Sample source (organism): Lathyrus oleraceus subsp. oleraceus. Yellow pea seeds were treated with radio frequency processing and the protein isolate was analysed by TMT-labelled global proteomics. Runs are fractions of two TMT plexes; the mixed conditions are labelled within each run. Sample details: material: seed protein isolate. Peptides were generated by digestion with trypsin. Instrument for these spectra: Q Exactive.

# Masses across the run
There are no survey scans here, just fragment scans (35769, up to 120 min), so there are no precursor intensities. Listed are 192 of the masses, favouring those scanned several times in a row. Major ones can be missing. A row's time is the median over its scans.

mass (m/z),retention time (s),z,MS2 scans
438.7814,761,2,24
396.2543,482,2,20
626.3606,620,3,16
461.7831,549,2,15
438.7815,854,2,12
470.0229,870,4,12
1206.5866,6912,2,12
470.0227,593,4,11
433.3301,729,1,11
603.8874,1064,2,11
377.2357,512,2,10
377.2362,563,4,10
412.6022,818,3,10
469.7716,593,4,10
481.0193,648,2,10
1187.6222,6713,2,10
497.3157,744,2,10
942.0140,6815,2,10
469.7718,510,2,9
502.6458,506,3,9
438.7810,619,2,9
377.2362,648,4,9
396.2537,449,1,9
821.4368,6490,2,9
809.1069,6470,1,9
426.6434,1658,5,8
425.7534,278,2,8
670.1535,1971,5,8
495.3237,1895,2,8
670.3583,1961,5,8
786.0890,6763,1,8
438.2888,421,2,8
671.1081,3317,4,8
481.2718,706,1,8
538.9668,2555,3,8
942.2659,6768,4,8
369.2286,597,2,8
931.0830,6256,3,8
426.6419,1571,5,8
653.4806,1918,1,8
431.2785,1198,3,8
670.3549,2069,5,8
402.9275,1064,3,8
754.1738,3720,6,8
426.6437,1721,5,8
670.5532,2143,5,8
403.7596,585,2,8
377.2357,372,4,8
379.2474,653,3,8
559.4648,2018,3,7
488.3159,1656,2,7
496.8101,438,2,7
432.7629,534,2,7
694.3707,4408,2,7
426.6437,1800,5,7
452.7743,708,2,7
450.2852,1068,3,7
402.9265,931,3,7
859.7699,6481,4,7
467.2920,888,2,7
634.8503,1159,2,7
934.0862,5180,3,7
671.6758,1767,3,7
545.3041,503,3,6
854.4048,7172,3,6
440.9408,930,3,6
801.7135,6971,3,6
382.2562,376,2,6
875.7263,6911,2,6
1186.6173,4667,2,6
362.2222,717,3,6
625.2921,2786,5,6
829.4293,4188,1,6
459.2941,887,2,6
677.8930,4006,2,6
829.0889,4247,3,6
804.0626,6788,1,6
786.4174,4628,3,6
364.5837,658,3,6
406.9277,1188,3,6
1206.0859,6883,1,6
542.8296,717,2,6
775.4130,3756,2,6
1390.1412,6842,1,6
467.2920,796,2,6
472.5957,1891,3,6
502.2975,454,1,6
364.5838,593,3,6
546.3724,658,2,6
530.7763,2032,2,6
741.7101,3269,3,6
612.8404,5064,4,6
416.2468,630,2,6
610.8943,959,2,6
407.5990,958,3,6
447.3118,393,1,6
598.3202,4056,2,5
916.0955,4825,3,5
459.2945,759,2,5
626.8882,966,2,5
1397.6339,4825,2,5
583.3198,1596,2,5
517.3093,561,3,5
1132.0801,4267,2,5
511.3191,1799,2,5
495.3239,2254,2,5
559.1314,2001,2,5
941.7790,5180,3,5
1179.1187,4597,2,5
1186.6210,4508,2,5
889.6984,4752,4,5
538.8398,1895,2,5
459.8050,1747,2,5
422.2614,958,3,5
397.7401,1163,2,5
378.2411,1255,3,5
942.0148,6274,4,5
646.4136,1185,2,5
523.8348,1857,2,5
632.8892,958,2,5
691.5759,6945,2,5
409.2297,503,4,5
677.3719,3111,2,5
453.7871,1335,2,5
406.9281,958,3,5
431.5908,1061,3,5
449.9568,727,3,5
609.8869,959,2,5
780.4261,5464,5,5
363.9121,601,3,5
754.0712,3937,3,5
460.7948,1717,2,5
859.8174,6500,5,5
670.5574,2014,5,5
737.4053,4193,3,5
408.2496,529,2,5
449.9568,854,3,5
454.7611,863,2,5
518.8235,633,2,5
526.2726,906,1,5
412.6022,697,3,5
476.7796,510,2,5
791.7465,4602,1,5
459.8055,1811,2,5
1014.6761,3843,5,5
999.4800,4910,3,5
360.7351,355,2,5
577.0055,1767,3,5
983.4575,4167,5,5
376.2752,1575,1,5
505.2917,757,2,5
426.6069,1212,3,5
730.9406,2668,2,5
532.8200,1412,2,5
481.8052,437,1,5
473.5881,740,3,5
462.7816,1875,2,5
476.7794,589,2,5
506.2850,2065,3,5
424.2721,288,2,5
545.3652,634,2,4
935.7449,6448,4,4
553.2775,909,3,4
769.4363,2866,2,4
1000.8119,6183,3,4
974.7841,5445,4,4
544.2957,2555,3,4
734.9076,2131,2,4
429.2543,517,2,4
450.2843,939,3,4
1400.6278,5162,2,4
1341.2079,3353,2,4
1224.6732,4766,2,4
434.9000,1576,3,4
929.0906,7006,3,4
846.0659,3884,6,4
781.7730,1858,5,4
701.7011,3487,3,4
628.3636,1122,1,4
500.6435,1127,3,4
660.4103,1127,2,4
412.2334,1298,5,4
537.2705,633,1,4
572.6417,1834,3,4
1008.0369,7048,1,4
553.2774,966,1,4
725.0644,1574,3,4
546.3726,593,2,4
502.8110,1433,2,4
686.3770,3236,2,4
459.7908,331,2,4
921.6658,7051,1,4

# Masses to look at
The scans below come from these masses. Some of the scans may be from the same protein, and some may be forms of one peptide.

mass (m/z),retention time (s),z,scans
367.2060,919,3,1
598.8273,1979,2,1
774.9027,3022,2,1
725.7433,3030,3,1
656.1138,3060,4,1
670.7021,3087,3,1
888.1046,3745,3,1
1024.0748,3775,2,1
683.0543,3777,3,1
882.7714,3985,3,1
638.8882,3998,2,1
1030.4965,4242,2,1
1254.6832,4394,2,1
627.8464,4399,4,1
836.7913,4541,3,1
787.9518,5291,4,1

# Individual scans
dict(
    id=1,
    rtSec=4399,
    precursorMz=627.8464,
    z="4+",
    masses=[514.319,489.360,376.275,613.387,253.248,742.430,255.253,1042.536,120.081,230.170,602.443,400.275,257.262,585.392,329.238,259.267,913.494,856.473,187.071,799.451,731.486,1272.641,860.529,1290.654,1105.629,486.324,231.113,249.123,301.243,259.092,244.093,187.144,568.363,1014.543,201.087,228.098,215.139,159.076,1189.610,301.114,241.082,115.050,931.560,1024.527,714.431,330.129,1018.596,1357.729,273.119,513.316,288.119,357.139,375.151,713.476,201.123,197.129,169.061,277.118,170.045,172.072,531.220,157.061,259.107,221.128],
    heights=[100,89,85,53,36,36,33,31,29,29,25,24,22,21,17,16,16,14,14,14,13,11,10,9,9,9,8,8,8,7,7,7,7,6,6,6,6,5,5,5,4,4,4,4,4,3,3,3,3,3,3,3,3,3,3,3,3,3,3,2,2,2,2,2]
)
Marked peaks:
* 376.28 = y1 +K(tmt)
* 489.36 = y2 +I
* 602.44 = y3 +I
* 731.49 = y4 +E
* 860.53 = y5 +E
* 931.56 = y6 +A
* 1018.60 = y7 +S
* 1105.63 = y8 +S
* 329.24 = b1 +(tmt)-V
* 400.28 = b2 +A
* 514.32 = b3 +N
* 613.39 = b4 +V
* 742.43 = b5 +E
* 799.45 = b6 +G
* 856.47 = b7 +G
* 913.49 = b8 +G
* 1042.54 = b9 +E
* 1189.61 = b10 +F
* 1290.65 = b11 +T
* 713.48 = y4-18
* 1024.53 = b9-18
* 1272.64 = b11-18
* 301.24 = a1
* 486.32 = a3
* 585.39 = a4
* 714.43 = a5
* 1014.54 = a9
* 115.05 = internal GG
* 159.08 = internal SA
* 169.06 = internal EG-18
* 172.07 = internal GGG
* 187.07 = internal EG
* 187.14 = internal TI-28
* 197.13 = internal TI-18
* 201.09 = internal AE
* 201.12 = internal IS
* 215.14 = internal TI
* 221.13 = internal FT-28
* 231.11 = internal FT-18
* 241.08 = internal EE-18
* 244.09 = internal EGG
* 249.12 = internal FT
* 259.09 = internal EE
* 259.11 = internal EF-18
* 277.12 = internal EF
* 288.12 = internal SAE
* 301.11 = internal EGGG
* 330.13 = internal AEE
* 375.15 = internal SSAE
* 120.08 = Imm-F
* 230.17 = cleaved tag
Peptide call: (tmt)-VANVEGGGEFTISSAEEIIK(tmt) (99%)
Source protein: Glutaredoxin-dependent peroxiredoxin (KIW84_011122, A0A9D4YLS3)

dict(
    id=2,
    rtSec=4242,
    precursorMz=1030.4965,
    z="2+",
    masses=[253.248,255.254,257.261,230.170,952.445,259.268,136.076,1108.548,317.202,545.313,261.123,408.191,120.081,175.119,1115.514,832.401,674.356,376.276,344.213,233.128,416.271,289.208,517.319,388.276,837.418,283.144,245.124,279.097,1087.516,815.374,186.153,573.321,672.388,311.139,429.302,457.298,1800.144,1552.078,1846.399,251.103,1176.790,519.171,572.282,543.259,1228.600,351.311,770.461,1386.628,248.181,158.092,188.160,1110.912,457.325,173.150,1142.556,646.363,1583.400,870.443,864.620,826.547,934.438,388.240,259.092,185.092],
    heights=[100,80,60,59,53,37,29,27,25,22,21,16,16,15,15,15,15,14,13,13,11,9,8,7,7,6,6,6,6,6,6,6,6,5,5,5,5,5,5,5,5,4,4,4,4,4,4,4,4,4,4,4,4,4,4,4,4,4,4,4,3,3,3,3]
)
Marked peaks:
* 175.12 = y1 +R
* 572.28 = y4 +FYS
* 832.40 = y6 +PY
* 1108.55 = y8 +YL
* 1386.63 = y10 +YD
* 317.20 = b1 +(tmt)-S
* 416.27 = b2 +V
* 545.31 = b3 +E
* 674.36 = b4 +E
* 837.42 = b5 +Y
* 952.45 = b6 +D
* 1115.51 = b7 +Y
* 1228.60 = b8 +L
* 158.09 = y1-17
* 245.12 = y2-17
* 408.19 = y3-17
* 815.37 = y6-17
* 934.44 = b6-18
* 289.21 = a1
* 388.28 = a2
* 517.32 = a3
* 646.36 = a4
* 1087.52 = a7
* 120.08 = Imm-F
* 136.08 = Imm-Y
* 230.17 = cleaved tag
Peptide call: (tmt)-SVEEYDYLPYFYSR (99%)
Source protein: Monodehydroascorbate reductase (Q40977)

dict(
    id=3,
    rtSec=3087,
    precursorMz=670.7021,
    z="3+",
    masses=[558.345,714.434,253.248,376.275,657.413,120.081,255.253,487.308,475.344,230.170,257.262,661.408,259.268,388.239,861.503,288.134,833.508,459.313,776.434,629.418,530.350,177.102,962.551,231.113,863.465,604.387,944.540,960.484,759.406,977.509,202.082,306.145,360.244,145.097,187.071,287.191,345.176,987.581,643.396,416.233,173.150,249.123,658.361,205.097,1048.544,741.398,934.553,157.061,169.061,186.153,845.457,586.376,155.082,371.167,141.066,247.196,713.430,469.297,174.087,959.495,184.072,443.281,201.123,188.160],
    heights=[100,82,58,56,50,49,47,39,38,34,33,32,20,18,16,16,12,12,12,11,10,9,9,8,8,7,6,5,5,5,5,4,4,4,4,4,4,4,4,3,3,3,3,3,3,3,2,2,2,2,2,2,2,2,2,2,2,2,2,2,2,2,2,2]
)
Marked peaks:
* 376.28 = y1 +K(tmt)
* 475.34 = y2 +V
* 604.39 = y3 +E
* 661.41 = y4 +G
* 776.43 = y5 +D
* 863.47 = y6 +S
* 977.51 = y7 +N
* 1048.54 = y8 +A
* 287.19 = b1 +(tmt)-G
* 388.24 = b2 +T
* 487.31 = b3 +V
* 558.35 = b4 +A
* 657.41 = b5 +V
* 714.43 = b6 +G
* 861.50 = b7 +F
* 962.55 = b8 +T
* 586.38 = y3-18
* 643.40 = y4-18
* 759.41 = y5-17
* 845.46 = y6-18
* 959.50 = y7-18
* 960.48 = y7-17
* 469.30 = b3-18
* 944.54 = b8-18
* 360.24 = a2
* 459.31 = a3
* 530.35 = a4
* 629.42 = a5
* 833.51 = a7
* 934.55 = a8
* 169.06 = internal GE-18
* 174.09 = internal NS-28
* 177.10 = internal GF-28
* 184.07 = internal NS-18
* 187.07 = internal GE
* 201.12 = internal TV
* 202.08 = internal NS
* 205.10 = internal GF
* 231.11 = internal FT-18
* 249.12 = internal FT
* 288.13 = internal GFT-18
* 306.15 = internal GFT
* 120.08 = Imm-F
* 230.17 = cleaved tag
Peptide call: (tmt)-GTVAVGFTANSDGEVK(tmt) (99%)
Source protein: Monodehydroascorbate reductase (Q40977)

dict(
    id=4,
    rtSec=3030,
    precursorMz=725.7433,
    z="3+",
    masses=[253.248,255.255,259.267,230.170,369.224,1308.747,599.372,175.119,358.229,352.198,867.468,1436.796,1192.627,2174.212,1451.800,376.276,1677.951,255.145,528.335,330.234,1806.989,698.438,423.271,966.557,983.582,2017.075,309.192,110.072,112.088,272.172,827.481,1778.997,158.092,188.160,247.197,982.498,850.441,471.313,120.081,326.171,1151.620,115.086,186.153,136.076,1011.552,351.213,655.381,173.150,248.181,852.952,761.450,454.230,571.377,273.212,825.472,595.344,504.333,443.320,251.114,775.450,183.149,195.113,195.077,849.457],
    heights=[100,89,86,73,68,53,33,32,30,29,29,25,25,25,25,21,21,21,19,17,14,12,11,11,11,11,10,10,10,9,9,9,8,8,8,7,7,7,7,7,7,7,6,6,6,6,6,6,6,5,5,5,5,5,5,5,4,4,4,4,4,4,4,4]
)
Marked peaks:
* 175.12 = y1 +R
* 272.17 = y2 +P
* 369.22 = y3 +P
* 867.47 = y7
* 982.50 = y8 +D
* 1192.63 = y10 +PL
* 852.95 = y15^2
* 358.23 = b1 +(tmt)-Q
* 471.31 = b2 +L
* 528.34 = b3 +G
* 599.37 = b4 +A
* 698.44 = b5 +V
* 827.48 = b6 +E
* 983.58 = b7 +R
* 1308.75 = b10 +PLD
* 1436.80 = b11 +Q
* 775.45 = b12^2 +L
* 1677.95 = b13 +Q
* 1806.99 = b14 +E
* 158.09 = y1-17
* 255.15 = y2-17
* 351.21 = y3-18
* 352.20 = y3-17
* 849.46 = y7-18
* 850.44 = y7-17
* 966.56 = b7-17
* 330.23 = a1
* 443.32 = a2
* 571.38 = a4
* 1779.00 = a14
* 195.11 = internal PP
* 326.17 = internal PLD
* 454.23 = internal PLDQ
* 112.09 = Imm-R-17
* 230.17 = cleaved tag
Peptide call: (tmt)-QLGAVERPLDQLQEPPR (99%)
Source protein: Plant UBX domain-containing protein 3 (KIW84_014847, A0A9D5BP25)

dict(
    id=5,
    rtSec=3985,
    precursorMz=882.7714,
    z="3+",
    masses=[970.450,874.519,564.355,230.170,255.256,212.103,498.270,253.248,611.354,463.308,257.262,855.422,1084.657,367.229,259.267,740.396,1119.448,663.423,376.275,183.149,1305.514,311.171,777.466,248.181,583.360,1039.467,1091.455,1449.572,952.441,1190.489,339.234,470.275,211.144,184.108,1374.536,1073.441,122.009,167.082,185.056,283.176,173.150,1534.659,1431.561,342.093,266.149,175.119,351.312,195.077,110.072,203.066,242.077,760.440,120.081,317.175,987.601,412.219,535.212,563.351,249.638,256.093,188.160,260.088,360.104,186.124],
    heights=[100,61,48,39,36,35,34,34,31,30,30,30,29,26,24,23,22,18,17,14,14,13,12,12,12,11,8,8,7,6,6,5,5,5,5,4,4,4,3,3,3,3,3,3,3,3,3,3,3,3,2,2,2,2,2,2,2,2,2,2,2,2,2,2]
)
Marked peaks:
* 376.28 = y1 +K[+229.1629]
* 463.31 = y2 +S
* 564.36 = y3 +T
* 663.42 = y4 +V
* 777.47 = y5 +N
* 874.52 = y6 +P
* 987.60 = y7 +L
* 1084.66 = y8 +P
* 367.23 = b1 +[+229.1629]-H
* 498.27 = b2 +M
* 249.64 = b2^2
* 611.35 = b3 +I
* 740.40 = b4 +E
* 855.42 = b5 +D
* 970.45 = b6 +D
* 1119.45 = b7 +C[+45.9877]
* 1190.49 = b8 +A
* 1305.51 = b9 +D
* 1449.57 = b11 +SG
* 760.44 = y5-17
* 952.44 = b6-18
* 1374.54 = b10-18
* 1431.56 = b11-18
* 339.23 = a1
* 470.28 = a2
* 583.36 = a3
* 1091.46 = a7
* 183.15 = internal IP-28
* 184.11 = internal PN-28
* 185.06 = internal DS-18
* 203.07 = internal DS
* 211.14 = internal IP
* 212.10 = internal PN
* 242.08 = internal DSG-18
* 260.09 = internal DSG
* 311.17 = internal PNV
* 342.09 = internal EDD-18
* 360.10 = internal EDD
* 412.22 = internal PNVT
* 110.07 = Imm-H
* 230.17 = cleaved tag
Peptide call: [+229.1629]-HMIEDDC[+45.9877]ADSGIPLPNVTSK[+229.1629] (90%)
Source protein: SKP1-like protein (KIW84_024450, A0A9D4YHQ6)

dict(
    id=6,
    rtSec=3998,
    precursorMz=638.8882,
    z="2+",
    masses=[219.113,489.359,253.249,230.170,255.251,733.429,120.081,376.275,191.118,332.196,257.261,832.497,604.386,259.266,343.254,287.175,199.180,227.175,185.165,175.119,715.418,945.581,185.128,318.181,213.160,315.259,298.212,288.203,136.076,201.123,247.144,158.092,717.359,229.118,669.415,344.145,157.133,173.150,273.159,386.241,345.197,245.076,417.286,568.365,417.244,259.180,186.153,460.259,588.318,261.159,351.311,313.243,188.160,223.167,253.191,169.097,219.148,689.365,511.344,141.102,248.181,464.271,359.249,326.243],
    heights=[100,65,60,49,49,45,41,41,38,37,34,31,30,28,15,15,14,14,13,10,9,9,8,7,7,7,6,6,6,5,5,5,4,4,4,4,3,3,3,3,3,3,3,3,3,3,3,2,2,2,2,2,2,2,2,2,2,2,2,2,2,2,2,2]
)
Marked peaks:
* 376.28 = y1 +K(tmt)
* 489.36 = y2 +L
* 604.39 = y3 +D
* 733.43 = y4 +E
* 832.50 = y5 +V
* 945.58 = y6 +L
* 219.11 = b2 +FA
* 332.20 = b3 +L
* 359.25 = y1-17
* 715.42 = y4-18
* 191.12 = a2
* 157.13 = internal AL-28
* 185.13 = internal AL
* 185.17 = internal LV-28
* 199.18 = internal LL-28
* 201.12 = internal VE-28
* 213.16 = internal LV
* 227.18 = internal LL
* 229.12 = internal VE
* 245.08 = internal ED
* 298.21 = internal ALL
* 326.24 = internal LLV
* 344.15 = internal VED
* 120.08 = Imm-F
* 230.17 = cleaved tag
Peptide call: FALLVEDLK(tmt) (99%)
Source protein: Glutaredoxin-dependent peroxiredoxin (KIW84_011122, A0A9D4YLS3)

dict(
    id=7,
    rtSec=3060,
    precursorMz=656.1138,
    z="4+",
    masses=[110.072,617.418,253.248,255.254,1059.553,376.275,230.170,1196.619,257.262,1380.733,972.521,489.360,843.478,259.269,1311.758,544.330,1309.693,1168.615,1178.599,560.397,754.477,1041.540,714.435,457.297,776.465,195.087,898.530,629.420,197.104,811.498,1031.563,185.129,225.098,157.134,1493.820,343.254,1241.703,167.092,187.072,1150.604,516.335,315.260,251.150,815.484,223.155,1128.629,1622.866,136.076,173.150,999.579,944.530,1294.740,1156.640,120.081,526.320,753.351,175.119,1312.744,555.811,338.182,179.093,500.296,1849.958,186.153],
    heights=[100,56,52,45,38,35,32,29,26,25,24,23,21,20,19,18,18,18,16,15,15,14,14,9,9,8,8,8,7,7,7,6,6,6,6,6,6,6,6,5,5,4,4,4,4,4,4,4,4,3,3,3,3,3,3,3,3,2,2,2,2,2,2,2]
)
Marked peaks:
* 376.28 = y1 +K(tmt)
* 489.36 = y2 +L
* 560.40 = y3 +A
* 617.42 = y4 +G
* 754.48 = y5 +H
* 811.50 = y6 +G
* 898.53 = y7 +S
* 999.58 = y8 +T
* 500.30 = y8^2
* 1128.63 = y9 +E
* 1241.70 = y10 +I
* 1312.74 = y11 +A
* 343.25 = b1 +(tmt)-L
* 457.30 = b2 +N
* 544.33 = b3 +S
* 714.44 = b5 +IG
* 843.48 = b6 +E
* 972.52 = b7 +E
* 1059.55 = b8 +S
* 1196.62 = b9 +H
* 1309.69 = b10 +L
* 1380.73 = b11 +A
* 1493.82 = b12 +I
* 1622.87 = b13 +E
* 555.81 = y9-18^2
* 1294.74 = y11-18
* 526.32 = b3-18
* 1041.54 = b8-18
* 1178.60 = b9-18
* 1849.96 = b16-18
* 315.26 = a1
* 516.34 = a3
* 815.48 = a6
* 944.53 = a7
* 1031.56 = a8
* 1168.62 = a9
* 157.13 = internal LA-28
* 167.09 = internal GH-28
* 185.13 = internal LA
* 187.07 = internal GE
* 195.09 = internal GH
* 197.10 = internal SH-28
* 223.16 = internal HL-28
* 225.10 = internal SH
* 251.15 = internal HL
* 338.18 = internal SHL
* 110.07 = Imm-H
* 230.17 = cleaved tag
Peptide call: (tmt)-LNSIGEESHLAIETSGHGALK(tmt) (99%)
Source protein: phosphoglucomutase (alpha-D-glucose-1,6-bisphosphate-dependent) (KIW84_064953, A0A9D4WFG3)

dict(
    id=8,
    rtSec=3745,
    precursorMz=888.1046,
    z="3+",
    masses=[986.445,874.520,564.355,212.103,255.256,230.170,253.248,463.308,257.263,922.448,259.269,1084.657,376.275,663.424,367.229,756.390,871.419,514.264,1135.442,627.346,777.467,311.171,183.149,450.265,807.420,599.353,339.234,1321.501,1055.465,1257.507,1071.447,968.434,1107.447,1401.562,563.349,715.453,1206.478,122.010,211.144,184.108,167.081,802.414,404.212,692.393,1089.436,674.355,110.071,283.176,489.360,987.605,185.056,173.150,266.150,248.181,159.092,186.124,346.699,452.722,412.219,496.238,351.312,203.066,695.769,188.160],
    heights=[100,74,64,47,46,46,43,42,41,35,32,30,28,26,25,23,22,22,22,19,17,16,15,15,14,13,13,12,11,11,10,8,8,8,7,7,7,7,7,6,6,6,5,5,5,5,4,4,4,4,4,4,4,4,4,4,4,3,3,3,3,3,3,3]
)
Relative to scan 5, the neutral mass is about 16.00 Da heavier. Recurring here: scan 5's y1, y2, y3, y4, y5, y6, y7 and y8. Moved by the same mass: scan 5's b2 to 514.26, b3 to 627.35, b4 to 756.39, b5 to 871.42, b6 to 986.45.
Marked peaks:
* 376.28 = y1 +K[+229.1629]
* 463.31 = y2 +S
* 564.36 = y3 +T
* 663.42 = y4 +V
* 777.47 = y5 +N
* 874.52 = y6 +P
* 987.61 = y7 +L
* 1084.66 = y8 +P
* 367.23 = b1 +[+229.1629]-H
* 514.26 = b2 +M[+15.9949]
* 627.35 = b3 +I
* 756.39 = b4 +E
* 871.42 = b5 +D
* 986.45 = b6 +D
* 1135.44 = b7 +C[+45.9877]
* 1206.48 = b8 +A
* 1321.50 = b9 +D
* 450.27 = b2-64
* 563.35 = b3-64
* 692.39 = b4-64
* 807.42 = b5-64
* 922.45 = b6-64
* 968.43 = b6-18
* 1071.45 = b7-64
* 1257.51 = b9-64
* 695.77 = b10-18^2
* 1401.56 = b11-64
* 339.23 = a1
* 599.35 = a3
* 1107.45 = a7
* 183.15 = internal IP-28
* 184.11 = internal PN-28
* 185.06 = internal DS-18
* 203.07 = internal DS
* 211.14 = internal IP
* 212.10 = internal PN
* 311.17 = internal PNV
* 412.22 = internal PNVT
* 110.07 = Imm-H
* 230.17 = cleaved tag
Peptide call: [+229.1629]-HM[+15.9949]IEDDC[+45.9877]ADSGIPLPNVTSK[+229.1629] (90%)
Source protein: SKP1-like protein (KIW84_024450, A0A9D4YHQ6)

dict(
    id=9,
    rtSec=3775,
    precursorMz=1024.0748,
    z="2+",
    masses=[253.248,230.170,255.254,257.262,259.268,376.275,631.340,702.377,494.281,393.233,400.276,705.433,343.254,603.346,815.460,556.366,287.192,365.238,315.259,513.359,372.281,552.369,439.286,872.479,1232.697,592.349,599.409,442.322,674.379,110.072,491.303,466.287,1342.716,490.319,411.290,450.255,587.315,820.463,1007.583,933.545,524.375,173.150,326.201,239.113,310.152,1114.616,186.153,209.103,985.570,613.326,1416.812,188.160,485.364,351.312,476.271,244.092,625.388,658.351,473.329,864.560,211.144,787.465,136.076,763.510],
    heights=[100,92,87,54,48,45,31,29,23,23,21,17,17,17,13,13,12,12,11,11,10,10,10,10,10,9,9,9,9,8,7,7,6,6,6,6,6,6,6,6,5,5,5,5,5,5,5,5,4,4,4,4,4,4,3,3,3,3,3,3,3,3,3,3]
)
Marked peaks:
* 376.28 = y1 +K(tmt)
* 491.30 = y2 +D
* 592.35 = y3 +T
* 705.43 = y4 +L
* 820.46 = y5 +D
* 933.55 = y6 +L
* 1232.70 = y9 +GLE
* 1416.81 = y11 +AL
* 393.23 = b1 +(tmt)-Y
* 494.28 = b2 +T
* 631.34 = b3 +H
* 702.38 = b4 +A
* 815.46 = b5 +L
* 872.48 = b6 +G
* 985.57 = b7 +L
* 1114.62 = b8 +E
* 1342.72 = b10 +LD
* 476.27 = b2-18
* 613.33 = b3-18
* 365.24 = a1
* 466.29 = a2
* 603.35 = a3
* 674.38 = a4
* 787.47 = a5
* 310.15 = internal THA
* 110.07 = Imm-H
* 136.08 = Imm-Y
* 230.17 = cleaved tag
Peptide call: (tmt)-YTHALGLELDLTDK(tmt) (99%)
Source protein: Glutaredoxin-dependent peroxiredoxin (KIW84_011122, A0A9D4YLS3)

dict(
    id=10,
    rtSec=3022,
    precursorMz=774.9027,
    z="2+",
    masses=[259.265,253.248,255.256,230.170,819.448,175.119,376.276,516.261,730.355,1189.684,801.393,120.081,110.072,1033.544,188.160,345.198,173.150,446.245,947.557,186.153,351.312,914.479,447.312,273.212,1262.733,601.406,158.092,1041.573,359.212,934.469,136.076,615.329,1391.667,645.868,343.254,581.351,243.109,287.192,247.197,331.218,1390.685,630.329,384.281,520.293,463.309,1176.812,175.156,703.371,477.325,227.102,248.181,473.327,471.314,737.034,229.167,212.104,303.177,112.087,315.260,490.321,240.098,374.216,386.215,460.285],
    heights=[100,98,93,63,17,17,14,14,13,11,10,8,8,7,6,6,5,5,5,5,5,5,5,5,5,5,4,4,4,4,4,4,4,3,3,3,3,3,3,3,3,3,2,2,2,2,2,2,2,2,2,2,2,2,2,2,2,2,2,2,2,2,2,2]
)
Marked peaks:
* 175.12 = y1 +R
* 374.22 = y3 +QA
* 819.45 = y7
* 934.47 = y8 +D
* 1033.54 = y9 +V
* 287.19 = b1 +(tmt)-G
* 516.26 = b3 +ND
* 615.33 = b4 +V
* 730.36 = b5 +D
* 801.39 = b6 +A
* 914.48 = b7 +I
* 158.09 = y1-17
* 112.09 = Imm-R-17
* 120.08 = Imm-F
* 230.17 = cleaved tag
Peptide call: (tmt)-GNDVDAIFNQAR (99%)
Source protein: Plant UBX domain-containing protein 3 (KIW84_014847, A0A9D5BP25)

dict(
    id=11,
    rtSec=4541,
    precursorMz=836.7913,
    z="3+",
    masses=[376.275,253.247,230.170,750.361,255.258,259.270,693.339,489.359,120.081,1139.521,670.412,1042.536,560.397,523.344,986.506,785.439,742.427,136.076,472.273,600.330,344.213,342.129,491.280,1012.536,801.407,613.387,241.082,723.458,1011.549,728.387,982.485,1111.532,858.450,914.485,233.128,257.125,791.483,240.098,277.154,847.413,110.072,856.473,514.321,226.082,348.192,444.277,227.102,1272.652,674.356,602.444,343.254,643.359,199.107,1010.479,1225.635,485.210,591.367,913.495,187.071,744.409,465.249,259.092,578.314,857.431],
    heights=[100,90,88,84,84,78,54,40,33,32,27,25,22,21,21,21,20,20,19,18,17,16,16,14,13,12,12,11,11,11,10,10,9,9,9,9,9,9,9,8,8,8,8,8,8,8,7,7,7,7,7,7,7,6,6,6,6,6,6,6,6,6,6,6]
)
The same neutral mass as scan 1, in a different charge state, but 2 min later. The peaks in common include scan 1's b4, b5, b7, b8, b9, y1, y2 and y3.
Marked peaks:
* 376.28 = y1 +K(tmt)
* 489.36 = y2 +I
* 602.44 = y3 +I
* 514.32 = b3 +(tmt)-VAN
* 613.39 = b4 +V
* 742.43 = b5 +E
* 856.47 = b7 +GG
* 913.50 = b8 +G
* 1042.54 = b9 +E
* 1272.65 = b11-18
* 120.08 = Imm-F
* 230.17 = cleaved tag
Peptide call: (tmt)-VANVEGGGEFTISSAEEIIK(tmt) (90%)
Source protein: Glutaredoxin-dependent peroxiredoxin (KIW84_011122, A0A9D4YLS3)

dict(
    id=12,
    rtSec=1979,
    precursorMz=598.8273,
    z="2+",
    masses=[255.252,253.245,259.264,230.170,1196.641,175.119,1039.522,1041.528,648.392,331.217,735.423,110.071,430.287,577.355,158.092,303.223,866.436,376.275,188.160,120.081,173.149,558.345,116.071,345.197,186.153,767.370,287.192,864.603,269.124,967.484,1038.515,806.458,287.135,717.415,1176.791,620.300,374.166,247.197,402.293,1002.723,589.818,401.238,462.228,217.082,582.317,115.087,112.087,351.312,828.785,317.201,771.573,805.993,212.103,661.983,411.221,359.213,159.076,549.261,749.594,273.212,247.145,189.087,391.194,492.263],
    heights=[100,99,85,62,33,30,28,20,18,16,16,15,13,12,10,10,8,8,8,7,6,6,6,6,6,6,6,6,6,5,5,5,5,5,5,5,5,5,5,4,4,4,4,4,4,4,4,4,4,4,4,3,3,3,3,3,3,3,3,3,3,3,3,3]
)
Marked peaks:
* 175.12 = y1 +R
* 391.19 = y3 +SE
* 462.23 = y4 +A
* 549.26 = y5 +S
* 620.30 = y6 +A
* 767.37 = y7 +F
* 866.44 = y8 +V
* 331.22 = b1 +(tmt)-T
* 430.29 = b2 +V
* 577.36 = b3 +F
* 648.39 = b4 +A
* 735.42 = b5 +S
* 806.46 = b6 +A
* 158.09 = y1-17
* 287.14 = y2-17
* 374.17 = y3-17
* 717.42 = b5-18
* 303.22 = a1
* 402.29 = a2
* 589.82 = prec-18^2
* 1196.64 = prec
* 112.09 = Imm-R-17
* 120.08 = Imm-F
* 230.17 = cleaved tag
Peptide call: (tmt)-TVFASASER (99%)
Source protein: Proteasome subunit beta (KIW84_057504, A0A9D4X3D1)

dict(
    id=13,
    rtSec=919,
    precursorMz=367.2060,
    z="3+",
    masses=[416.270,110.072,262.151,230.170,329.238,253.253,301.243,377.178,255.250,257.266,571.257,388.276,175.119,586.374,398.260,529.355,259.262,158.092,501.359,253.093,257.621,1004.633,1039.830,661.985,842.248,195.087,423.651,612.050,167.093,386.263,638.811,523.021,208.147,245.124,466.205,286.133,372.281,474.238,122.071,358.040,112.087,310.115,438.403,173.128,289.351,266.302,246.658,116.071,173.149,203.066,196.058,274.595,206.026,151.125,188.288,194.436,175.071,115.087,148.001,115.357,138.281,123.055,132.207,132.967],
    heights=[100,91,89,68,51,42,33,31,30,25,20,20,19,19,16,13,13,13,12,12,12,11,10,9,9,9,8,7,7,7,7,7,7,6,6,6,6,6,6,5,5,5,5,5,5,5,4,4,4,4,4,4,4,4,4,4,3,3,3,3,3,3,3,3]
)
Marked peaks:
* 175.12 = y1 +R
* 262.15 = y2 +S
* 377.18 = y3 +D
* 257.62 = y4^2 +H
* 571.26 = y5 +G
* 286.13 = y5^2
* 329.24 = b1 +(tmt)-V
* 416.27 = b2 +S
* 529.36 = b3 +I
* 586.37 = b4 +G
* 158.09 = y1-17
* 245.12 = y2-17
* 398.26 = b2-18
* 301.24 = a1
* 388.28 = a2
* 501.36 = a3
* 167.09 = internal GH-28
* 175.07 = internal DS-28
* 195.09 = internal GH
* 203.07 = internal DS
* 253.09 = internal HD
* 310.12 = internal GHD
* 110.07 = Imm-H
* 112.09 = Imm-R-17
* 230.17 = cleaved tag
Peptide call: (tmt)-VSIGHDSR (99%)
Source protein: phosphoglucomutase (alpha-D-glucose-1,6-bisphosphate-dependent) (KIW84_064953, A0A9D4WFG3)

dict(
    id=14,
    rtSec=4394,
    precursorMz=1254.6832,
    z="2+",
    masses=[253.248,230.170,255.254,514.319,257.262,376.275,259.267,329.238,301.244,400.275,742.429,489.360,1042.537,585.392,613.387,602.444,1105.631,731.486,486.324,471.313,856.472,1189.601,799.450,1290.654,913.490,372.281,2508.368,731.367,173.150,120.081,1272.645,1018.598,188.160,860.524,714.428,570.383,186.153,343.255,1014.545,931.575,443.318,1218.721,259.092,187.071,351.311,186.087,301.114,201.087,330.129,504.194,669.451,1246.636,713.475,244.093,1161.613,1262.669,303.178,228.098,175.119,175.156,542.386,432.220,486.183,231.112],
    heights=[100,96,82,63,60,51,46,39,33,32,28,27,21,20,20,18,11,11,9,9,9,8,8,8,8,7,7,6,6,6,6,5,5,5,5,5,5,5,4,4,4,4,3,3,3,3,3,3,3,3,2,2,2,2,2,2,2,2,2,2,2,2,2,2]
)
Same neutral mass as scan 11, in a different charge state, but 2 min earlier. Recurring here: scan 11's b4, b5, b7, b8, b9, y1, y2 and y3.
Marked peaks:
* 376.28 = y1 +K(tmt)
* 489.36 = y2 +I
* 602.44 = y3 +I
* 731.49 = y4 +E
* 860.52 = y5 +E
* 931.58 = y6 +A
* 1018.60 = y7 +S
* 1105.63 = y8 +S
* 1218.72 = y9 +I
* 329.24 = b1 +(tmt)-V
* 400.28 = b2 +A
* 514.32 = b3 +N
* 613.39 = b4 +V
* 742.43 = b5 +E
* 799.45 = b6 +G
* 856.47 = b7 +G
* 913.49 = b8 +G
* 1042.54 = b9 +E
* 1189.60 = b10 +F
* 1290.65 = b11 +T
* 713.48 = y4-18
* 1272.65 = b11-18
* 301.24 = a1
* 372.28 = a2
* 486.32 = a3
* 585.39 = a4
* 1014.55 = a9
* 1161.61 = a10
* 2508.37 = prec
* 186.09 = internal AN
* 187.07 = internal EG
* 201.09 = internal AE
* 244.09 = internal EGG
* 259.09 = internal EE
* 301.11 = internal EGGG
* 330.13 = internal AEE
* 120.08 = Imm-F
* 230.17 = cleaved tag
Peptide call: (tmt)-VANVEGGGEFTISSAEEIIK(tmt) (99%)
Source protein: Glutaredoxin-dependent peroxiredoxin (KIW84_011122, A0A9D4YLS3)

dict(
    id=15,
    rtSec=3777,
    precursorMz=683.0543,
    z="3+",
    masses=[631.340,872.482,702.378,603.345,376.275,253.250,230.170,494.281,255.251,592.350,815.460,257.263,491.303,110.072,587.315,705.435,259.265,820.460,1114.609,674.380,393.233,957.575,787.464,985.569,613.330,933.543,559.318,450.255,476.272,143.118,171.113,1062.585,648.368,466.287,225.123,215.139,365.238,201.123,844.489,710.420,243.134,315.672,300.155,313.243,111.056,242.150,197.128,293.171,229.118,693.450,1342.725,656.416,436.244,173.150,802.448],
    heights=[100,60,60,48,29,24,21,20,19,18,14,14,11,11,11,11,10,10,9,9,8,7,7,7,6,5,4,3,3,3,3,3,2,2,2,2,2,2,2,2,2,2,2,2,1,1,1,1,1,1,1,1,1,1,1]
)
The same neutral mass as scan 9, at another charge and at about the same time. The peaks in common include scan 9's b8, b10, y1, y2, y3, y4, y5 and y6.
Marked peaks:
* 376.28 = y1 +K(tmt)
* 491.30 = y2 +D
* 592.35 = y3 +T
* 705.44 = y4 +L
* 820.46 = y5 +D
* 933.54 = y6 +L
* 1062.59 = y7 +E
* 393.23 = b1 +(tmt)-Y
* 494.28 = b2 +T
* 631.34 = b3 +H
* 702.38 = b4 +A
* 815.46 = b5 +L
* 872.48 = b6 +G
* 985.57 = b7 +L
* 1114.61 = b8 +E
* 1342.73 = b10 +LD
* 802.45 = y5-18
* 476.27 = b2-18
* 613.33 = b3-18
* 365.24 = a1
* 466.29 = a2
* 603.35 = a3
* 674.38 = a4
* 787.46 = a5
* 844.49 = a6
* 957.58 = a7
* 143.12 = internal LG-28
* 171.11 = internal LG
* 197.13 = internal LT-18
* 201.12 = internal LD-28
* 215.14 = internal LT
* 225.12 = internal LE-18
* 229.12 = internal LD
* 242.15 = internal ALG
* 243.13 = internal LE
* 300.16 = internal GLE
* 110.07 = Imm-H
* 230.17 = cleaved tag
Peptide call: (tmt)-YTHALGLELDLTDK(tmt) (99%)
Source protein: Glutaredoxin-dependent peroxiredoxin (KIW84_011122, A0A9D4YLS3)

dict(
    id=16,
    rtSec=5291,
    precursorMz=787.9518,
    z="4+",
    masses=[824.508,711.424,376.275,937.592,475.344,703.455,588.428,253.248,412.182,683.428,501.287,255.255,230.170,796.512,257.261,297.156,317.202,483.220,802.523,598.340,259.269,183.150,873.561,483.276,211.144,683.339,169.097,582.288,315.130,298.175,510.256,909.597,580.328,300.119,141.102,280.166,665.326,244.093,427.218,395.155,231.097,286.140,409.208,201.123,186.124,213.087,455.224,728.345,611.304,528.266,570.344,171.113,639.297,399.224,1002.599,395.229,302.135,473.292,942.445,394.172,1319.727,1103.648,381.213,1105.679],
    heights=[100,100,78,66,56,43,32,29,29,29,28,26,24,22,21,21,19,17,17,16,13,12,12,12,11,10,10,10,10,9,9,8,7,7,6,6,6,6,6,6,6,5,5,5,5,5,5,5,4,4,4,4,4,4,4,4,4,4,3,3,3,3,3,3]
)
Marked peaks:
* 376.28 = y1 +K(tmt)
* 475.34 = y2 +V
* 588.43 = y3 +L
* 703.46 = y4 +D
* 802.52 = y5 +V
* 873.56 = y6 +A
* 1002.60 = y7 +E
* 1103.65 = y8 +T
* 1319.73 = y10 +SE
* 317.20 = b1 +(tmt)-S
* 501.29 = b3 +PS
* 598.34 = b4 +P
* 711.42 = b5 +L
* 824.51 = b6 +L
* 937.59 = b7 +L
* 1105.68 = b9 +PA
* 483.28 = b3-18
* 580.33 = b4-18
* 473.29 = a3
* 570.34 = a4
* 683.43 = a5
* 796.51 = a6
* 909.60 = a7
* 141.10 = internal PA-28
* 169.10 = internal PA
* 171.11 = internal AV
* 183.15 = internal PL-28
* 201.12 = internal VT
* 211.14 = internal PL
* 213.09 = internal ET-18
* 231.10 = internal ET
* 244.09 = internal QD
* 280.17 = internal SPL-18
* 286.14 = internal DAV
* 297.16 = internal PAQ
* 298.18 = internal SPL
* 302.14 = internal TEA
* 315.13 = internal AQD
* 395.23 = internal PSPL
* 399.22 = internal TPLS
* 412.18 = internal PAQD
* 427.22 = internal PLSE
* 483.22 = internal PAQDA
* 528.27 = internal PLSET
* 582.29 = internal PAQDAV
* 230.17 = cleaved tag
Peptide call: (tmt)-SPSPLLLPAQDAVTPLSETEAVDLVK(tmt) (99%)
Source protein: Proteasome subunit beta (KIW84_057504, A0A9D4X3D1)

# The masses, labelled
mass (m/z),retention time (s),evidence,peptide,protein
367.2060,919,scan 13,(tmt)-VSIGHDSR,"phosphoglucomutase (alpha-D-glucose-1,6-bisphosphate-dependent) (A0A9D4WFG3)"
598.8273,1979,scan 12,(tmt)-TVFASASER,Proteasome subunit beta (A0A9D4X3D1)
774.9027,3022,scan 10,(tmt)-GNDVDAIFNQAR,Plant UBX domain-containing protein 3 (A0A9D5BP25)
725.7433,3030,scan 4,(tmt)-QLGAVERPLDQLQEPPR,Plant UBX domain-containing protein 3 (A0A9D5BP25)
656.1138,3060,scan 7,(tmt)-LNSIGEESHLAIETSGHGALK(tmt),"phosphoglucomutase (alpha-D-glucose-1,6-bisphosphate-dependent) (A0A9D4WFG3)"
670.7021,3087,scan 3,(tmt)-GTVAVGFTANSDGEVK(tmt),Monodehydroascorbate reductase (Q40977)
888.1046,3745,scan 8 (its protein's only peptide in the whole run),[+229.1629]-HM[+15.9949]IEDDC[+45.9877]ADSGIPLPNVTSK[+229.1629],SKP1-like protein (A0A9D4YHQ6) (rests on one peptide)
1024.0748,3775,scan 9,(tmt)-YTHALGLELDLTDK(tmt),Glutaredoxin-dependent peroxiredoxin (A0A9D4YLS3)
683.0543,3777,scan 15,(tmt)-YTHALGLELDLTDK(tmt),Glutaredoxin-dependent peroxiredoxin (A0A9D4YLS3)
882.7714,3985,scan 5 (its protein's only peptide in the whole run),[+229.1629]-HMIEDDC[+45.9877]ADSGIPLPNVTSK[+229.1629],SKP1-like protein (A0A9D4YHQ6) (rests on one peptide)
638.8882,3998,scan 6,FALLVEDLK(tmt),Glutaredoxin-dependent peroxiredoxin (A0A9D4YLS3)
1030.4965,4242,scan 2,(tmt)-SVEEYDYLPYFYSR,Monodehydroascorbate reductase (Q40977)
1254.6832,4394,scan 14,(tmt)-VANVEGGGEFTISSAEEIIK(tmt),Glutaredoxin-dependent peroxiredoxin (A0A9D4YLS3)
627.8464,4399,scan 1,(tmt)-VANVEGGGEFTISSAEEIIK(tmt),Glutaredoxin-dependent peroxiredoxin (A0A9D4YLS3)
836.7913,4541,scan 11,(tmt)-VANVEGGGEFTISSAEEIIK(tmt),Glutaredoxin-dependent peroxiredoxin (A0A9D4YLS3)
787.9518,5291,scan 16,(tmt)-SPSPLLLPAQDAVTPLSETEAVDLVK(tmt),Proteasome subunit beta (A0A9D4X3D1)

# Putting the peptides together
- Scans 1, 6, 9, 11, 14 and 15: 3 peptides of Glutaredoxin-dependent peroxiredoxin (KIW84_011122, A0A9D4YLS3). These scans cover residues 108-121, 130-138 and 141-160 of its 162 residues.
- Scans 2 and 3: 2 peptides of Monodehydroascorbate reductase (Q40977). These scans cover residues 224-239 and 336-349 of its 433 residues.
- Scans 4 and 10: 2 peptides of Plant UBX domain-containing protein 3 (KIW84_014847, A0A9D5BP25). These scans cover residues 57-85 of its 305 residues.
- Scans 7 and 13: 2 peptides of phosphoglucomutase (alpha-D-glucose-1,6-bisphosphate-dependent) (KIW84_064953, A0A9D4WFG3). These scans cover residues 72-79 and 366-386 of its 543 residues.
- Scans 12 and 16: 2 peptides of Proteasome subunit beta (KIW84_057504, A0A9D4X3D1). These scans cover residues 161-195 of its 223 residues.